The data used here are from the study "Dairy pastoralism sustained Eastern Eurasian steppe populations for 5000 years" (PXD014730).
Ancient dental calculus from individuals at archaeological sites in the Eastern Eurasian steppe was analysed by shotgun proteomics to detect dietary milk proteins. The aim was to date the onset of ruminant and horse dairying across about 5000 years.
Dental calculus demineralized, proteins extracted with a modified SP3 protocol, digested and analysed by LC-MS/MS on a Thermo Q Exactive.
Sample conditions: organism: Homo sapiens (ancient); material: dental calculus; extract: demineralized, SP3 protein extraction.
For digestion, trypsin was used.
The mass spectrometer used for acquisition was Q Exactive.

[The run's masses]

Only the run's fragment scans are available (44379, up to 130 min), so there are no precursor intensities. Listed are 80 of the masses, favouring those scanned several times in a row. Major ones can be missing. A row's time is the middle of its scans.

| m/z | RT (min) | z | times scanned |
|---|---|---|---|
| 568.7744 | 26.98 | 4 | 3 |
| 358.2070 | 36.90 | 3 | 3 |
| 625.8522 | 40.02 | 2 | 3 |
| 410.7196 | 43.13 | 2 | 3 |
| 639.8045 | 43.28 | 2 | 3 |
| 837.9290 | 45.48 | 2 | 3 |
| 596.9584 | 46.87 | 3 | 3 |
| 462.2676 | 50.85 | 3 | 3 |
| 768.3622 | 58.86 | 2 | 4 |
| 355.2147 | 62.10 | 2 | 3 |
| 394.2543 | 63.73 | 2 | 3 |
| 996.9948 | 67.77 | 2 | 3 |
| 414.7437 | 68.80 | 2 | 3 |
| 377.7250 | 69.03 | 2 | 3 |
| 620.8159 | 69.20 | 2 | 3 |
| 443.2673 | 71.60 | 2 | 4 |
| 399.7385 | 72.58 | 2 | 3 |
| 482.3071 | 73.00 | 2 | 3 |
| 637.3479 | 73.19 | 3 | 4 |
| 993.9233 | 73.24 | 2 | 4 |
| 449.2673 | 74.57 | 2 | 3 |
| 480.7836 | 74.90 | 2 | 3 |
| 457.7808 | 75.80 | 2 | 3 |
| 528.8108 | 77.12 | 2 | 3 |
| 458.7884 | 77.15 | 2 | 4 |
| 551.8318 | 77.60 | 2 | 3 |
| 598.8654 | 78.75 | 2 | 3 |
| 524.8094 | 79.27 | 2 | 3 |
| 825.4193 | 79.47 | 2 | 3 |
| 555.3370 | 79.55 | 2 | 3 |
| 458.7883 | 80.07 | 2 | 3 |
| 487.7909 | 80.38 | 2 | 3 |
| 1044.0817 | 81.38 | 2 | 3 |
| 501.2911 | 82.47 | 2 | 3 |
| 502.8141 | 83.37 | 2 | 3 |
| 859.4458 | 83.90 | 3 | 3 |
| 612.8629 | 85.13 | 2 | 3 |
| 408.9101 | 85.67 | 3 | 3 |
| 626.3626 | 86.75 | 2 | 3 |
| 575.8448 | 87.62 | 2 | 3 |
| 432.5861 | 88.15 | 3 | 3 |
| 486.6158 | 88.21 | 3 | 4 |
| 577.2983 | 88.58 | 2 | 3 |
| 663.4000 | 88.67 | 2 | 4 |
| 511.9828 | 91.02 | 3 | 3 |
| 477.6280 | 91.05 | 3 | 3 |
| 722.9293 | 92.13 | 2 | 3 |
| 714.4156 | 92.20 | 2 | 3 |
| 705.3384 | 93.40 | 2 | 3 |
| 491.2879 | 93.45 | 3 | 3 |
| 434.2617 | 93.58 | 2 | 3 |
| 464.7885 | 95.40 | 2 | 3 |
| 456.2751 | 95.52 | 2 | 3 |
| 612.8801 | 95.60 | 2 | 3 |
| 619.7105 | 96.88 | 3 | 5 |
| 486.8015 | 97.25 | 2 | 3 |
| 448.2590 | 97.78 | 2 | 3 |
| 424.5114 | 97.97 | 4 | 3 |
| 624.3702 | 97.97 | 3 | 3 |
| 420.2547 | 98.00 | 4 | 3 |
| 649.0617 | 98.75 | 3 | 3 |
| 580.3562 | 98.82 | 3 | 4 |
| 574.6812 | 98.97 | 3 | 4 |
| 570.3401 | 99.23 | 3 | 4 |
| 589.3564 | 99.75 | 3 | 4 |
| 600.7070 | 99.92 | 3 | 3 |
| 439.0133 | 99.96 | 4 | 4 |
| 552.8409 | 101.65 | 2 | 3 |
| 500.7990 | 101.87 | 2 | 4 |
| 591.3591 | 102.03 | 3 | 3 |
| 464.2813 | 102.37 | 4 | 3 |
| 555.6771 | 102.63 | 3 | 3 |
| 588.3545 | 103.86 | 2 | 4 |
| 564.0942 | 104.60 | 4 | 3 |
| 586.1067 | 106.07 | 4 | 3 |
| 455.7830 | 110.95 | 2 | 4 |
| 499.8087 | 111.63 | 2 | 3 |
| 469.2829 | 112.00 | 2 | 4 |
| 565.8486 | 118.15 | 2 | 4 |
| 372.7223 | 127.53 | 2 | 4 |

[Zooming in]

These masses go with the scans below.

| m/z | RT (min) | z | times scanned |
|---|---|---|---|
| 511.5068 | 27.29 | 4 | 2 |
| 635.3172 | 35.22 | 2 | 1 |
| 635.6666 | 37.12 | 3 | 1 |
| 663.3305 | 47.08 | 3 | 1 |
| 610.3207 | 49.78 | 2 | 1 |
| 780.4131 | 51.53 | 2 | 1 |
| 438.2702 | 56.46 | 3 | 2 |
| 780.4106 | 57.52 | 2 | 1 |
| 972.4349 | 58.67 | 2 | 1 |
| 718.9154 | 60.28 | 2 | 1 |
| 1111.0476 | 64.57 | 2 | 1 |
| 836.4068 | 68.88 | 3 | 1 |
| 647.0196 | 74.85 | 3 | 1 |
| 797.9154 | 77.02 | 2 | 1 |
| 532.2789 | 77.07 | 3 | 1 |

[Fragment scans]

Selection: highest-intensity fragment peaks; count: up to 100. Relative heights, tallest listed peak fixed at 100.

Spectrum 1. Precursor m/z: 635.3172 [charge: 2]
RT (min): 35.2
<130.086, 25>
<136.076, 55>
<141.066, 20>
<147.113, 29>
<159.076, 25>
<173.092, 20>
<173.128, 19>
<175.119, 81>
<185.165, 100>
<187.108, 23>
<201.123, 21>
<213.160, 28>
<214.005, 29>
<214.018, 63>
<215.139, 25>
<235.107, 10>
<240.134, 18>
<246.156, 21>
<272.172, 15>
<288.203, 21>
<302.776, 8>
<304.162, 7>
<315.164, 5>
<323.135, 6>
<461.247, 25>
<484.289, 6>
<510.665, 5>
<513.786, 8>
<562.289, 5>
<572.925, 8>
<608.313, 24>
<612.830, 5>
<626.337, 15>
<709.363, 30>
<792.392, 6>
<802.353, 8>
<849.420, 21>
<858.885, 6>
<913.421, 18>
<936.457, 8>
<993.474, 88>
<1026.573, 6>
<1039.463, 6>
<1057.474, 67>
Likeliest peptide: LVGSGM[Oxidation]TFSQAR
Confidence: firm
Labelled peaks: y1 (175.119), a2 (185.165), b2 (213.160), y2 (246.156), y4 (461.247), y5 (608.313), y6 (709.363), y8-CH4SO (849.420), y8 (913.421), y9-CH4SO (936.457), y10-CH4SO (993.474), y10-H2O (1039.463), y10 (1057.474)

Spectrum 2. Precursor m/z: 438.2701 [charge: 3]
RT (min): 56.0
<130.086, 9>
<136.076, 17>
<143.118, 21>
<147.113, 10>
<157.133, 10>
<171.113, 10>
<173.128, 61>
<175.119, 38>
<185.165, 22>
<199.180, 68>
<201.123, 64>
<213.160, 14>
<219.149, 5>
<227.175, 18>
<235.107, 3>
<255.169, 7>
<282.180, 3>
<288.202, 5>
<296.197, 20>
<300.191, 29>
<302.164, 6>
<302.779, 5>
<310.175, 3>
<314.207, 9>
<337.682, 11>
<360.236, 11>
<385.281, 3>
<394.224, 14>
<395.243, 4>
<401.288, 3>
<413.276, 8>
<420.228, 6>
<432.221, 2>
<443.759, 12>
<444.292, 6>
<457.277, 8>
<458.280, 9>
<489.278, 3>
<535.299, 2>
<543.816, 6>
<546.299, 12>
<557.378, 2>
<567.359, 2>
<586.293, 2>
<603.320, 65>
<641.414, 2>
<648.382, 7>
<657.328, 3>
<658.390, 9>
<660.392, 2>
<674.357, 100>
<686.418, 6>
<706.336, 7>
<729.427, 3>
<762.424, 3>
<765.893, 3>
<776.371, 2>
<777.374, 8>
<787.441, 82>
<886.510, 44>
Likeliest peptide: ILSIVLAGGEGKR
Confidence: firm
Labelled peaks: int LS-CO (173.128), y1 (175.119), int IV-CO (185.165), a2 (199.180), int LS (201.123), int IV (213.160), b2 (227.175), int SIV-H2O (282.180), b3-H2O (296.197), int SIV (300.191), y6²⁺ (302.164), b3 (314.207), y7²⁺ (337.682), y3 (360.236), y8²⁺ (394.224), int LSIV (413.276), y9²⁺ (443.759), y4 (489.278), y11-NH3²⁺ (535.299), y11²⁺ (543.816), y5 (546.299), y6-NH3 (586.293), y6 (603.320), y7-NH3 (657.328), y7 (674.357), y8 (787.441), y9 (886.510)

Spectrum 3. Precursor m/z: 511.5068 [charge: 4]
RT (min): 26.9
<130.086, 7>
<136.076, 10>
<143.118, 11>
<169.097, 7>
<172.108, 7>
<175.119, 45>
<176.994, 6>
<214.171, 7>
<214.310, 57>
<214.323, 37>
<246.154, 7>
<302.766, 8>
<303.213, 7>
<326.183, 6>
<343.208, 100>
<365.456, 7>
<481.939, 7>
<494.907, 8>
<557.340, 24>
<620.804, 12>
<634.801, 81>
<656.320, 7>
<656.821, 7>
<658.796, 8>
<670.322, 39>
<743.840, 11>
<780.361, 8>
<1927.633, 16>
Likeliest peptide: AEREGRNPATGEAM[Oxidation]TIPAR
Confidence: good
Labelled peaks: int PA (169.097), y3²⁺ (172.108), y1 (175.119), y2 (246.154), y3-NH3 (326.183), y3 (343.208), y5 (557.340), b12²⁺ (634.801), b13²⁺ (670.322), b14²⁺ (743.840)

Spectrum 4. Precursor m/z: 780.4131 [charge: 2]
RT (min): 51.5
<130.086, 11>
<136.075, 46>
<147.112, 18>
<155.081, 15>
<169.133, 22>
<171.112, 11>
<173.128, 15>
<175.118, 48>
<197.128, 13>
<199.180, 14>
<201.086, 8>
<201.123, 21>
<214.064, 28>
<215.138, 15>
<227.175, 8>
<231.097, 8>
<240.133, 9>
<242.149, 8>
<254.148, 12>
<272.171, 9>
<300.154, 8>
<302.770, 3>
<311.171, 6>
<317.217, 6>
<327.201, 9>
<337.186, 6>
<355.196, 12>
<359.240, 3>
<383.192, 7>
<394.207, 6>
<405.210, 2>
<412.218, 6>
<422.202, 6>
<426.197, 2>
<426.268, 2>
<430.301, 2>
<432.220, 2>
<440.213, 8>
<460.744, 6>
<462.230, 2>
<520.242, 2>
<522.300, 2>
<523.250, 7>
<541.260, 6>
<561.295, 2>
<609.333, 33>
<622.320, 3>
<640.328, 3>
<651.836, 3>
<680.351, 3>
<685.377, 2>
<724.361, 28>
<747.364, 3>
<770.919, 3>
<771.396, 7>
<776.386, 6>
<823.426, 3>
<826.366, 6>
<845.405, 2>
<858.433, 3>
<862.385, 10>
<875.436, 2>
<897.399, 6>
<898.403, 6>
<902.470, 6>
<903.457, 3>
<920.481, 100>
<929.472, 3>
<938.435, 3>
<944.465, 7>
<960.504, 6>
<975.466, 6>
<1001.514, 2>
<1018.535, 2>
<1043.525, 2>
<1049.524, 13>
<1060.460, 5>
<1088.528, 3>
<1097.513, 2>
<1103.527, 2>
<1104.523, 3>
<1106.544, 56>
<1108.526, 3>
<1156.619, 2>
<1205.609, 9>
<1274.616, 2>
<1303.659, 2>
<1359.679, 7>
Likeliest peptide: VTGPVGEPVDSYLAR
Confidence: good
Labelled peaks: Imm-Y (136.075), int GP (155.081), int PV-CO (169.133), a2 (173.128), y1 (175.118), int PV (197.128), b2 (201.123), b3-H2O (240.133), int GPV (254.148), int GPVG (311.171), a4 (327.201), b4-H2O (337.186), b4 (355.196), y3 (359.240), int PVGE (383.192), y7²⁺ (412.218), y8²⁺ (460.744), y4 (522.300), y5 (609.333), b7-H2O (622.320), b7 (640.328), y12²⁺ (651.836), y13²⁺ (680.351), y6 (724.361), precursor-H2O²⁺ (771.396), y7 (823.426), y8-H2O (902.470), y8-NH3 (903.457), y8 (920.481), y9 (1049.524), y10-H2O (1088.528), y10 (1106.544), y11 (1205.609), y13 (1359.679)

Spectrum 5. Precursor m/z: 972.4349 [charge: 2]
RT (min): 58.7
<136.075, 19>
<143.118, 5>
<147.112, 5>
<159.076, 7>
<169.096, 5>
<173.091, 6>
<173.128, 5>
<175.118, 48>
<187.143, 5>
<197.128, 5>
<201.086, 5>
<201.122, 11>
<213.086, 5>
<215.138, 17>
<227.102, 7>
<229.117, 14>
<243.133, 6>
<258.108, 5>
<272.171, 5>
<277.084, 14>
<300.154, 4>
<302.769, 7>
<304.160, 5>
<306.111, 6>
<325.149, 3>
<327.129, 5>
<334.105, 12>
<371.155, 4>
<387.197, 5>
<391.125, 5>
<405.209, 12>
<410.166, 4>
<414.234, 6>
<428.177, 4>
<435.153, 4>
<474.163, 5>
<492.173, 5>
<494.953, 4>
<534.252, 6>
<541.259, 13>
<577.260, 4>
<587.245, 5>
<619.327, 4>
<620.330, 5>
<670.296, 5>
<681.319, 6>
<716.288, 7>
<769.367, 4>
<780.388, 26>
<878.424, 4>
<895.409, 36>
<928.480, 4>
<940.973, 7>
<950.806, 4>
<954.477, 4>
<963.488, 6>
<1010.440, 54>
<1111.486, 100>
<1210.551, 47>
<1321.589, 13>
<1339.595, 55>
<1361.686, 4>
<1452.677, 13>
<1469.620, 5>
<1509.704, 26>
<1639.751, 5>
Likeliest peptide: TGM[Oxidation]EGLEVTDDVFETER
Confidence: firm
Labelled peaks: b2 (159.076), int VT-CO (173.128), y1 (175.118), int VT (201.122), int LE-CO (215.138), int EV (229.117), int LE (243.133), int M[Oxidation]E (277.084), int EGL (300.154), y2 (304.160), b3 (306.111), int GM[Oxidation]E (334.105), b4-CH4SO (371.155), y3-H2O (387.197), int GM[Oxidation]EG (391.125), y3 (405.209), b5-CH4SO (428.177), b4 (435.153), b5-H2O (474.163), b5 (492.173), y4 (534.252), b6-CH4SO (541.259), b6-H2O (587.245), y11²⁺ (670.296), y5 (681.319), b7-H2O (716.288), b8-CH4SO (769.367), y6 (780.388), y7 (895.409), y8 (1010.440), y9 (1111.486), y10 (1210.551), y11-H2O (1321.589), y11 (1339.595), y12 (1452.677), y13 (1509.704)

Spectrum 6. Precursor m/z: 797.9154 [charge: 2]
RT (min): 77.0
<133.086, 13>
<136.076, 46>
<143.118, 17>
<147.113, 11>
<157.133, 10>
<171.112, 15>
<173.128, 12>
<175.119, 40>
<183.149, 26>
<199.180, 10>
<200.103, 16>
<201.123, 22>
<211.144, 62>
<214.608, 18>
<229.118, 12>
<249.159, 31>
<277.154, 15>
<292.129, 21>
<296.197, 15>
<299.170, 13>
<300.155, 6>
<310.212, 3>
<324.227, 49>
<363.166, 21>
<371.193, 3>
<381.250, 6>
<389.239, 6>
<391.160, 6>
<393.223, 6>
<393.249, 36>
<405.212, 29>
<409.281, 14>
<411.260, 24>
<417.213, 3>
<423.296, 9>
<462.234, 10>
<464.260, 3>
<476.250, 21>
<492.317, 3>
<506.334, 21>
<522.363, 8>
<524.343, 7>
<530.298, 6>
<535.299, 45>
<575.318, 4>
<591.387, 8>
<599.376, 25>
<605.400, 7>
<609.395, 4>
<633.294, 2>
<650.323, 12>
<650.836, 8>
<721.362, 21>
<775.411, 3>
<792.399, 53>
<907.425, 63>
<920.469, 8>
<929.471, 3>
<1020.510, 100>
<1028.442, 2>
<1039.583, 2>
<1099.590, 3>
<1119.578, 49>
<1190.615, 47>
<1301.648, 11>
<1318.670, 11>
Likeliest peptide: IYQAVLDAADAAFAR
Confidence: firm
Labelled peaks: Imm-Y (136.076), int AV-CO (143.118), int AV (171.112), y1 (175.119), int QA (200.103), int LD-CO (201.123), int LD (229.118), a2 (249.159), b2 (277.154), int YQ (292.129), int QAV (299.170), int LDA (300.155), int YQA (363.166), int LDAA (371.193), y3 (393.223), b3 (405.212), int YQAV (462.234), y4 (464.260), b4 (476.250), y5 (535.299), b5 (575.318), y6-NH3 (633.294), y6 (650.323), y13-H2O²⁺ (650.836), y7 (721.362), y8 (792.399), y9 (907.425), y10 (1020.510), y11 (1119.578), y12 (1190.615), y13-NH3 (1301.648), y13 (1318.670)

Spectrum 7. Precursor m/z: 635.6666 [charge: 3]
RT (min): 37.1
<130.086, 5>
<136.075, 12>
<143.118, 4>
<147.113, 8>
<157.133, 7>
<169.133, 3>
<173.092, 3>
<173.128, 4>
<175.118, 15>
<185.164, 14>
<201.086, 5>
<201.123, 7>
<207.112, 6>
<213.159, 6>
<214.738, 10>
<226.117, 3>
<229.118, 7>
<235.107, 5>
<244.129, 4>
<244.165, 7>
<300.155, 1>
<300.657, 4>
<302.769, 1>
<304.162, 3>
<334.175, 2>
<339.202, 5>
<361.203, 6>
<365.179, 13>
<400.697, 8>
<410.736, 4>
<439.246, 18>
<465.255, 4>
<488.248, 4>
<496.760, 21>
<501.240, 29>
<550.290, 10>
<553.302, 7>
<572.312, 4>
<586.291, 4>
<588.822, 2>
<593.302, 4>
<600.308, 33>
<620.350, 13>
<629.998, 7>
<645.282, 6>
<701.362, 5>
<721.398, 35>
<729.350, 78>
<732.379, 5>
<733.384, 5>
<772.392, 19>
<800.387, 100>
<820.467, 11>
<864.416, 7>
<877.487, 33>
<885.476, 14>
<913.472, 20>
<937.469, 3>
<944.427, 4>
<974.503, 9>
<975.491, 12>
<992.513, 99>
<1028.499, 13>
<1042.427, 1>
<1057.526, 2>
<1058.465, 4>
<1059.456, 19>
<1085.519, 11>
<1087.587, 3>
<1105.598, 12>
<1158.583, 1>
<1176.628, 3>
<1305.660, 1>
Likeliest peptide: KIDGDAEAVEAAQGKQFK
Confidence: tentative
Labelled peaks: y1-NH3 (130.086), y1 (147.113), int AE-CO (173.092), int AE (201.086), int ID-CO (201.123), int ID (229.118), int EAV (300.155), b6²⁺ (300.657), b3-H2O (339.202), b7²⁺ (365.179), b8²⁺ (400.697), y8²⁺ (439.246), y10²⁺ (553.302), y11²⁺ (588.822), b6 (600.308), precursor-NH3³⁺ (629.998), b7 (729.350), b8 (800.387), y8 (877.487), b10 (1028.499), y10-H2O (1087.587), y10 (1105.598), y11 (1176.628), y12 (1305.660)

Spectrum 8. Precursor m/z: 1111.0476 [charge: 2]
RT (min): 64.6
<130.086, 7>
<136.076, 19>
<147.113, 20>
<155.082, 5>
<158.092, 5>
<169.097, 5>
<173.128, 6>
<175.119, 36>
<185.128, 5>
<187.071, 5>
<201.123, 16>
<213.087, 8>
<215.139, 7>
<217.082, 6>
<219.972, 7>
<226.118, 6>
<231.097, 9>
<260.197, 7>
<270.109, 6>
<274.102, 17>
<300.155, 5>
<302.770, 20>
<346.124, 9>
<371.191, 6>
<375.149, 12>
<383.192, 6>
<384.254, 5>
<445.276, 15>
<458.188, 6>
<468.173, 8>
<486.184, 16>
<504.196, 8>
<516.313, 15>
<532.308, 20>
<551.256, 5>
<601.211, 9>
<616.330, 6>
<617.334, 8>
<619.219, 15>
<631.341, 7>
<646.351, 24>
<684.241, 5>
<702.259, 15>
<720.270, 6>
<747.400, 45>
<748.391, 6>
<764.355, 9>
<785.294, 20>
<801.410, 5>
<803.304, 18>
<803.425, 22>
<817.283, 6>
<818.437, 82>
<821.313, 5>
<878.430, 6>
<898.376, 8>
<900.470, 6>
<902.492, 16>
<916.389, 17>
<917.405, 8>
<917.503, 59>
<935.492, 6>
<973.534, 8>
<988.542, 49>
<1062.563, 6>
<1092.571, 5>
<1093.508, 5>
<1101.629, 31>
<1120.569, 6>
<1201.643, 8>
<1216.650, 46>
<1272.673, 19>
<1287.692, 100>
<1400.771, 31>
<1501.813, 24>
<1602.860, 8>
Likeliest peptide: SGETEDTTIADLAVATNSGQIK
Confidence: firm
Labelled peaks: y1-NH3 (130.086), y1 (147.113), int IA (185.128), int GE (187.071), int ET-H2O (213.087), int TI (215.139), int DT (217.082), int ET (231.097), y2 (260.197), b3 (274.102), int IAD (300.155), int TED (346.124), int ADLA (371.191), b4 (375.149), y4 (445.276), b5-H2O (486.184), b5 (504.196), y5 (532.308), b6-H2O (601.211), b6 (619.219), y6 (646.351), b7-H2O (702.259), b7 (720.270), y7 (747.400), y8-NH3 (801.410), b8-H2O (803.304), y8 (818.437), b8 (821.313), y9-NH3 (900.470), b9-H2O (916.389), y9 (917.503), y10 (988.542), y11 (1101.629), y12 (1216.650), y13 (1287.692), y14 (1400.771), y15 (1501.813), y16 (1602.860)

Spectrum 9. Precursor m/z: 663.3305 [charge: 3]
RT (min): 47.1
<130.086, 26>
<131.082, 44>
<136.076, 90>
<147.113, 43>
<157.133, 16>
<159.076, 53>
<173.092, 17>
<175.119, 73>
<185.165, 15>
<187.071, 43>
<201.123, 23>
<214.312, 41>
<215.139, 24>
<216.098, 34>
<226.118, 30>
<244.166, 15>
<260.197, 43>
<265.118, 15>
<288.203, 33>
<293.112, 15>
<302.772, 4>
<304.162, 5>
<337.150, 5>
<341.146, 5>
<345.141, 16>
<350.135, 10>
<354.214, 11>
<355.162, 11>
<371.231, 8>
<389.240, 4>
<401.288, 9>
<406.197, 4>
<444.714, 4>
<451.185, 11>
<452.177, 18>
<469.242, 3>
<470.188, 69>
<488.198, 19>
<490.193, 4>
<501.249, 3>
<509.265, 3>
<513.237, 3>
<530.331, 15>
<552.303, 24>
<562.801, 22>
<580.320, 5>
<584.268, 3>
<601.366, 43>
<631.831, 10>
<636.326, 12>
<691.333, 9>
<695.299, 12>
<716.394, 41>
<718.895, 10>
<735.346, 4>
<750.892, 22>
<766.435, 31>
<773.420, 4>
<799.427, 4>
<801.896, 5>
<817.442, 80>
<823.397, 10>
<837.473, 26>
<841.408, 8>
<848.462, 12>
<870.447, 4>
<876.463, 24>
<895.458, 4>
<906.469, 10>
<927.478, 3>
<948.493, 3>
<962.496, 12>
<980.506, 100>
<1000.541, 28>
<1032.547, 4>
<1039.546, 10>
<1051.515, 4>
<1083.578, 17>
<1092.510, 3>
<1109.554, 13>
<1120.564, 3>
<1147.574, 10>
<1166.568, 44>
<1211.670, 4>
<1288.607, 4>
Likeliest peptide: EDKDPQKM[Oxidation]YATIYELK
Confidence: firm
Labelled peaks: y1-NH3 (130.086), Imm-Y (136.076), y1 (147.113), y2 (260.197), int DPQ (341.146), int PQK (354.214), b3-H2O (355.162), y3-H2O (371.231), y3 (389.240), int IYE (406.197), int KDPQ (469.242), b4-H2O (470.188), b4 (488.198), int PQKM[Oxidation] (501.249), y4 (552.303), b6-H2O (695.299), y12-CH4SO²⁺ (718.895), int PQKM[Oxidation]YA (735.346), y12²⁺ (750.892), y6 (766.435), b7-H2O (823.397), y7 (837.473), b7 (841.408), y8 (1000.541), y9-CH4SO (1083.578), y9 (1147.574), y10-CH4SO (1211.670)

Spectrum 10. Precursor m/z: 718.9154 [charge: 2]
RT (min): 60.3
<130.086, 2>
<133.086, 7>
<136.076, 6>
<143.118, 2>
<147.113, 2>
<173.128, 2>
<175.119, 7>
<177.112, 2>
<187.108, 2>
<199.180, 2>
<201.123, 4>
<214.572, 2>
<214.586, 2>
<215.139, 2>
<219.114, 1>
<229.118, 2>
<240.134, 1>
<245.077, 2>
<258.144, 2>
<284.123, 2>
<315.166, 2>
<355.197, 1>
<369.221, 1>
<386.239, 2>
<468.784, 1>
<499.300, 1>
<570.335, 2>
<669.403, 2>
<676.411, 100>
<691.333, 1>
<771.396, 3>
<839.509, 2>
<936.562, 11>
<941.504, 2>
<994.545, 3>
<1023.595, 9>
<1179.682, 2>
Likeliest peptide: SGIGVSPGLVAGPVAR
Confidence: firm
Labelled peaks: y1 (175.119), b3-H2O (240.134), b3 (258.144), b4 (315.166), int SPGL (355.197), y10²⁺ (468.784), y5 (499.300), y6 (570.335), y7 (669.403), y9 (839.509), y10 (936.562), y11 (1023.595), y13 (1179.682)

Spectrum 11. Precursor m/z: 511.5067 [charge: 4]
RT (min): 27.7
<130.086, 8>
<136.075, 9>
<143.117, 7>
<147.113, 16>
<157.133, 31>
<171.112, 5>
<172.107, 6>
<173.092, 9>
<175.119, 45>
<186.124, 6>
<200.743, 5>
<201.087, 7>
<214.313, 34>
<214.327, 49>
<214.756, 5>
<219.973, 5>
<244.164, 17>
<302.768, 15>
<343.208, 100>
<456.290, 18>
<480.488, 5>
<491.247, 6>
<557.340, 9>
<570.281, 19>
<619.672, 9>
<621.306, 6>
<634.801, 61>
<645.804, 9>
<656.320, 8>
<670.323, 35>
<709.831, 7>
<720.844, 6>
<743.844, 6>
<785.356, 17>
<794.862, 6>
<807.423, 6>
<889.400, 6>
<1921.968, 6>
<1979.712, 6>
The same precursor as scan 3. Recurring here: that scan's b12²⁺, b13²⁺, b14²⁺, y1, y3, y3²⁺ and y5.
Likeliest peptide: AEREGRNPATGEAM[Oxidation]TIPAR
Confidence: firm
Labelled peaks: y3²⁺ (172.107), a2 (173.092), y1 (175.119), b2 (201.087), y3 (343.208), y4 (456.290), b9²⁺ (491.247), y5 (557.340), b11²⁺ (570.281), b12²⁺ (634.801), b13²⁺ (670.323), b14²⁺ (743.844), b15-H2O²⁺ (785.356)

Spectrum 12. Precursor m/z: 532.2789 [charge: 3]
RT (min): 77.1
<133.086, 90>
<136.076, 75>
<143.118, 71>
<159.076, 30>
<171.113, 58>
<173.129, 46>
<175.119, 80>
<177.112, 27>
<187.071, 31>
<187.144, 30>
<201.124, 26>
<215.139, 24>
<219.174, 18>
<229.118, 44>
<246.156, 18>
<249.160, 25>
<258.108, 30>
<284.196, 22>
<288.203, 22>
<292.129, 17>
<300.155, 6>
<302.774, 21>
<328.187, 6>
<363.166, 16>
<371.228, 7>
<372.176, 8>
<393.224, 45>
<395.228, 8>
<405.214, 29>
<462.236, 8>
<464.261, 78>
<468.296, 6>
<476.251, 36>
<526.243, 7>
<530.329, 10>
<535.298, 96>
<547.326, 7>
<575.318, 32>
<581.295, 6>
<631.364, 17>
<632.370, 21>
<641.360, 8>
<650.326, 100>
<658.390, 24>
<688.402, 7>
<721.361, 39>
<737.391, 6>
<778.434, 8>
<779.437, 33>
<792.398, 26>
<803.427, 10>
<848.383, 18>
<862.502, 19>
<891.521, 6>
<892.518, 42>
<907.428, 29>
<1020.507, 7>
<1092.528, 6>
The same neutral mass as scan 6, in a different charge state and at about the same time. Shared peaks include that scan's y3, y4, y5, y6, y7, y8, y9 and y10.
Likeliest peptide: IYQAVLDAADAAFAR
Confidence: firm
Labelled peaks: Imm-Y (136.076), int AV-CO (143.118), int DA-CO (159.076), int AV (171.113), y1 (175.119), int DA (187.071), int LD-CO (201.124), int LD (229.118), y2 (246.156), a2 (249.160), int DAA (258.108), int AVL (284.196), int YQ (292.129), int LDA (300.155), int VLD (328.187), int YQA (363.166), y3 (393.224), b3 (405.214), int YQAV (462.236), y4 (464.261), b4 (476.251), y5 (535.298), a5 (547.326), b5 (575.318), y6 (650.326), b6 (688.402), y7 (721.361), y8 (792.398), b7 (803.427), y9 (907.428), y10 (1020.507)

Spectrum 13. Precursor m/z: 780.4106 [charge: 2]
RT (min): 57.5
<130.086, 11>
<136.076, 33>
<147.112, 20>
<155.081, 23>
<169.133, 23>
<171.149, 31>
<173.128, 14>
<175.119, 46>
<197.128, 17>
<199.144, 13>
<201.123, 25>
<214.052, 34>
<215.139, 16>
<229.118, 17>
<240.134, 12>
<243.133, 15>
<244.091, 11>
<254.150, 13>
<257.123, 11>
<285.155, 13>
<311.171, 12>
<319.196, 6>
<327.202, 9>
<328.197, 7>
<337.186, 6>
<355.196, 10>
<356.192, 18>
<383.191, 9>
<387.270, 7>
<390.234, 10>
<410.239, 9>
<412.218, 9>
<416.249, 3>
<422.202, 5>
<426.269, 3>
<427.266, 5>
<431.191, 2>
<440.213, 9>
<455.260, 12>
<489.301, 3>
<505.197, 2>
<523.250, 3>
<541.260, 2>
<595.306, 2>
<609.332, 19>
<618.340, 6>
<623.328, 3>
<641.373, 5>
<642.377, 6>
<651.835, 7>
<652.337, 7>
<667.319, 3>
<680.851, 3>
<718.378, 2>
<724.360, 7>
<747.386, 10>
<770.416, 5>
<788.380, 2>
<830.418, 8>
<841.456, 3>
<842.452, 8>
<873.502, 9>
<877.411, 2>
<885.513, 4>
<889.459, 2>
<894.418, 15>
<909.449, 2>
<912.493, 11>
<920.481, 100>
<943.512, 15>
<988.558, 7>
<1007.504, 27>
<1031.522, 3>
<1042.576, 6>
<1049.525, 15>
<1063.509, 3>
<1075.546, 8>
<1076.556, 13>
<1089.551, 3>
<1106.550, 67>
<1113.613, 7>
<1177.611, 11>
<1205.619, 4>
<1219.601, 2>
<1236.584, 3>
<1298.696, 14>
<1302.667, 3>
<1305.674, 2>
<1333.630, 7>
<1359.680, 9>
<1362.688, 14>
The same precursor as scan 4, but 6 min later. Recurring here: scan 4's y6, y7²⁺, y8, y9, y10, y11, y12²⁺ and y13.
Likeliest peptide: VTGPVGEPVDSYLAR
Confidence: firm
Labelled peaks: Imm-Y (136.076), a2 (173.128), y1 (175.119), b2 (201.123), b3-H2O (240.134), int GPV (254.150), int GPVG (311.171), a4 (327.202), b4-H2O (337.186), b4 (355.196), int PVGE (383.191), y7²⁺ (412.218), y5 (609.332), y12²⁺ (651.835), y12²⁺ 13C (652.337), y6 (724.360), y8 (920.481), y9-H2O (1031.522), y9 (1049.525), y10 (1106.550), y11 (1205.619), y12 (1302.667), y13 (1359.680)

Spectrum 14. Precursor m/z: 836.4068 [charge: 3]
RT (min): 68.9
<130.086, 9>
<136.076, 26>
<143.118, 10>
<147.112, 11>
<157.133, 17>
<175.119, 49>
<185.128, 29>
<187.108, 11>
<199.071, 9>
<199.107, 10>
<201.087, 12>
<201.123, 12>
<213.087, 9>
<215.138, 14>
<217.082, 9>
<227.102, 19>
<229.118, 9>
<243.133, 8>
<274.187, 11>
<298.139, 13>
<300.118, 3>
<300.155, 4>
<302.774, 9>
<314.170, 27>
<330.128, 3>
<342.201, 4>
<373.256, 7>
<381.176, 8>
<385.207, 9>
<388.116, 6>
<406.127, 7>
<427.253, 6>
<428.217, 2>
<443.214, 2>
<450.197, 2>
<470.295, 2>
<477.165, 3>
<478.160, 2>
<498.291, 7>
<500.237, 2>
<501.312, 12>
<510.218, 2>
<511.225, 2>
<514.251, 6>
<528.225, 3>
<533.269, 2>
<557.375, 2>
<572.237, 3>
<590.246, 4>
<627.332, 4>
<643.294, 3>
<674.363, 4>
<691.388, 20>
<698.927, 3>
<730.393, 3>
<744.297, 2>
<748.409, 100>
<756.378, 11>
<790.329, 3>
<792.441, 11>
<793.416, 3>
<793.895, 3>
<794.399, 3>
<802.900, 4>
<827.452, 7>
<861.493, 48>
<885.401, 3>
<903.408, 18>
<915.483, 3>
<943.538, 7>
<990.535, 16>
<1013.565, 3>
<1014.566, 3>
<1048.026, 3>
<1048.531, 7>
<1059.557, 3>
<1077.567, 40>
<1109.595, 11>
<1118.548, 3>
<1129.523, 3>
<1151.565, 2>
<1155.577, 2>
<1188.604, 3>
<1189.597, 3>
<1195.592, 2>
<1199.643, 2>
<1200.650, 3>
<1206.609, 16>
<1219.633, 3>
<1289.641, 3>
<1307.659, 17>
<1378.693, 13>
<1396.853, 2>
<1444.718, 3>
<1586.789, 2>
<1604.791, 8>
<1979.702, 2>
Likeliest peptide: IAELAEEM[Oxidation]PEATESEIGW[Trp->Kynurenin]QVVR
Confidence: good
Labelled peaks: a2 (157.133), y1 (175.119), b2 (185.128), int ES-H2O (199.071), int PE-CO (199.107), int AE (201.087), int EL-CO (215.138), int ES (217.082), int PE (227.102), int EL (243.133), y2 (274.187), int PEA (298.139), int EIG (300.155), b3 (314.170), int AEE (330.128), y3 (373.256), int AELA (385.207), int EEM[Oxidation]-H2O (388.116), int EEM[Oxidation] (406.127), b4 (427.253), int ELAE (443.214), a5 (470.295), int AEEM[Oxidation] (477.165), b5 (498.291), y4 (501.312), int PEATE (528.225), b6 (627.332), y5-NH3 (674.363), y5 (691.388), y6 (748.409), b7 (756.378), y14-H2O²⁺ (793.895), y14-H2O²⁺ 13C (794.399), y14²⁺ (802.900), y7 (861.493), b8-H2O (885.401), b8 (903.408), y8 (990.535), y9-H2O (1059.557), y9 (1077.567), y10-H2O (1188.604), y10-H2O 13C (1189.597), y10 (1206.609), y11-H2O (1289.641), y11 (1307.659), y12 (1378.693), y14-H2O (1586.789), y14 (1604.791)

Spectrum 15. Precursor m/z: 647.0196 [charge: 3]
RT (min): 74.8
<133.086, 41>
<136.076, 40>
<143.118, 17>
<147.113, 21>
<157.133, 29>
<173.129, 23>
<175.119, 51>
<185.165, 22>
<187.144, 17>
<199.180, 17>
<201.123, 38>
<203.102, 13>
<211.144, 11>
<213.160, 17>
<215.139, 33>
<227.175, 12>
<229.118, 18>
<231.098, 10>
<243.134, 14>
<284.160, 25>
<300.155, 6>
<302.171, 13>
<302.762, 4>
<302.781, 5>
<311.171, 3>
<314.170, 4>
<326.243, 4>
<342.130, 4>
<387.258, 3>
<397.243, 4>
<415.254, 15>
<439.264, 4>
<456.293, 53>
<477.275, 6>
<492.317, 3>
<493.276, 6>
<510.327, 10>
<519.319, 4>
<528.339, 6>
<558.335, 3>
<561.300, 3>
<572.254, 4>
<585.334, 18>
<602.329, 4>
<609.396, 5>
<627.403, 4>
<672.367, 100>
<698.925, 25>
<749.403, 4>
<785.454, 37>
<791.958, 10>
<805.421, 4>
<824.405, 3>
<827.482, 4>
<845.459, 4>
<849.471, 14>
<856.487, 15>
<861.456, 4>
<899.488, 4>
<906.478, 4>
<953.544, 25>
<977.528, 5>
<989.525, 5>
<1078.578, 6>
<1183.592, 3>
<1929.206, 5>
Likeliest peptide: TTVLLVEDDPAISEPLAR
Confidence: firm
Labelled peaks: int TV-CO (173.129), y1 (175.119), int VL-CO (185.165), int LL-CO (199.180), int TV (201.123), b2 (203.102), int PL (211.144), int VL (213.160), int LL (227.175), int VE (229.118), b3-H2O (284.160), b3 (302.171), int VLL (326.243), a4 (387.258), b4-H2O (397.243), b4 (415.254), y4-NH3 (439.264), y4 (456.293), y9²⁺ (477.275), b5-H2O (510.327), b5 (528.339), y5 (585.334), b6-H2O (609.396), b6 (627.403), y6 (672.367), y7 (785.454), y8 (856.487), y9 (953.544), y11 (1183.592)

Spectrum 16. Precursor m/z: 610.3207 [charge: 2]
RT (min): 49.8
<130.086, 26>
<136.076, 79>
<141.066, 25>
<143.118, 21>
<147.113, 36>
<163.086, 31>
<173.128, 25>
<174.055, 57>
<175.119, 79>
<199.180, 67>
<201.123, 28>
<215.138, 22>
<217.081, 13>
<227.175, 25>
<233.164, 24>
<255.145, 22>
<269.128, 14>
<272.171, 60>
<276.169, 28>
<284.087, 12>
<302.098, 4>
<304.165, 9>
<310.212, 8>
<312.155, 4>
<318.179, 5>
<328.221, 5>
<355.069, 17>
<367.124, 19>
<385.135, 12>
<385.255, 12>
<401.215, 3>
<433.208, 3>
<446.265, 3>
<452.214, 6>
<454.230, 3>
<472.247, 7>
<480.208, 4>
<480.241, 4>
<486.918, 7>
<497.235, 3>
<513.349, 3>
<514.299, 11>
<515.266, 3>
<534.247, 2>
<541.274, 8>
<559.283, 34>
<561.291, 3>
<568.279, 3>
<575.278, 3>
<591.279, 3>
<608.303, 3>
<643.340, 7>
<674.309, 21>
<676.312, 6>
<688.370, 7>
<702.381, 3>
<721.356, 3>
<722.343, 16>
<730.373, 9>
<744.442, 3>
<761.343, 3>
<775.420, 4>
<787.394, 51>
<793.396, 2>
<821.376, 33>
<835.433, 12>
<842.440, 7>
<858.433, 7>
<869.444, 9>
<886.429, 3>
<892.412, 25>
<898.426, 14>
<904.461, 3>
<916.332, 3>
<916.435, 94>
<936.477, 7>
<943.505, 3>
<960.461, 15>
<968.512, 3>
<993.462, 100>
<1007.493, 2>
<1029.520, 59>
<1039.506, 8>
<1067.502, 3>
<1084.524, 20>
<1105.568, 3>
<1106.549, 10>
Likeliest peptide: IITAFDSAEPR
Confidence: firm
Labelled peaks: y1 (175.119), a2 (199.180), b2 (227.175), y2-NH3 (255.145), y2 (272.171), b3-H2O (310.212), b3 (328.221), y3 (401.215), y4 (472.247), y9²⁺ (497.235), y5-H2O (541.274), y5 (559.283), b6-H2O (643.340), y6 (674.309), b7-H2O (730.373), y7 (821.376), y8 (892.412), y9 (993.462), y10 (1106.549)

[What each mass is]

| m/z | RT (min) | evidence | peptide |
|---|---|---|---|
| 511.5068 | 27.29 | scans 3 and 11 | AEREGRNPATGEAM[Oxidation]TIPAR |
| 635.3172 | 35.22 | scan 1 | LVGSGM[Oxidation]TFSQAR |
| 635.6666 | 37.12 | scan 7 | KIDGDAEAVEAAQGKQFK (only a guess) |
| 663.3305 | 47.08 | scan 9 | EDKDPQKM[Oxidation]YATIYELK |
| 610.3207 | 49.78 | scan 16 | IITAFDSAEPR |
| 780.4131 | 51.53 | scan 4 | VTGPVGEPVDSYLAR |
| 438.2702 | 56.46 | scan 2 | ILSIVLAGGEGKR |
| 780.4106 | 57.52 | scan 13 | VTGPVGEPVDSYLAR |
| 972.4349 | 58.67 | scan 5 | TGM[Oxidation]EGLEVTDDVFETER |
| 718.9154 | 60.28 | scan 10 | SGIGVSPGLVAGPVAR |
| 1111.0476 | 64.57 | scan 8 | SGETEDTTIADLAVATNSGQIK |
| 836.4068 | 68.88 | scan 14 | IAELAEEM[Oxidation]PEATESEIGW[Trp->Kynurenin]QVVR |
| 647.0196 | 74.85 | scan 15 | TTVLLVEDDPAISEPLAR |
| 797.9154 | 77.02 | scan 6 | IYQAVLDAADAAFAR |
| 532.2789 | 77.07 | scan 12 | IYQAVLDAADAAFAR |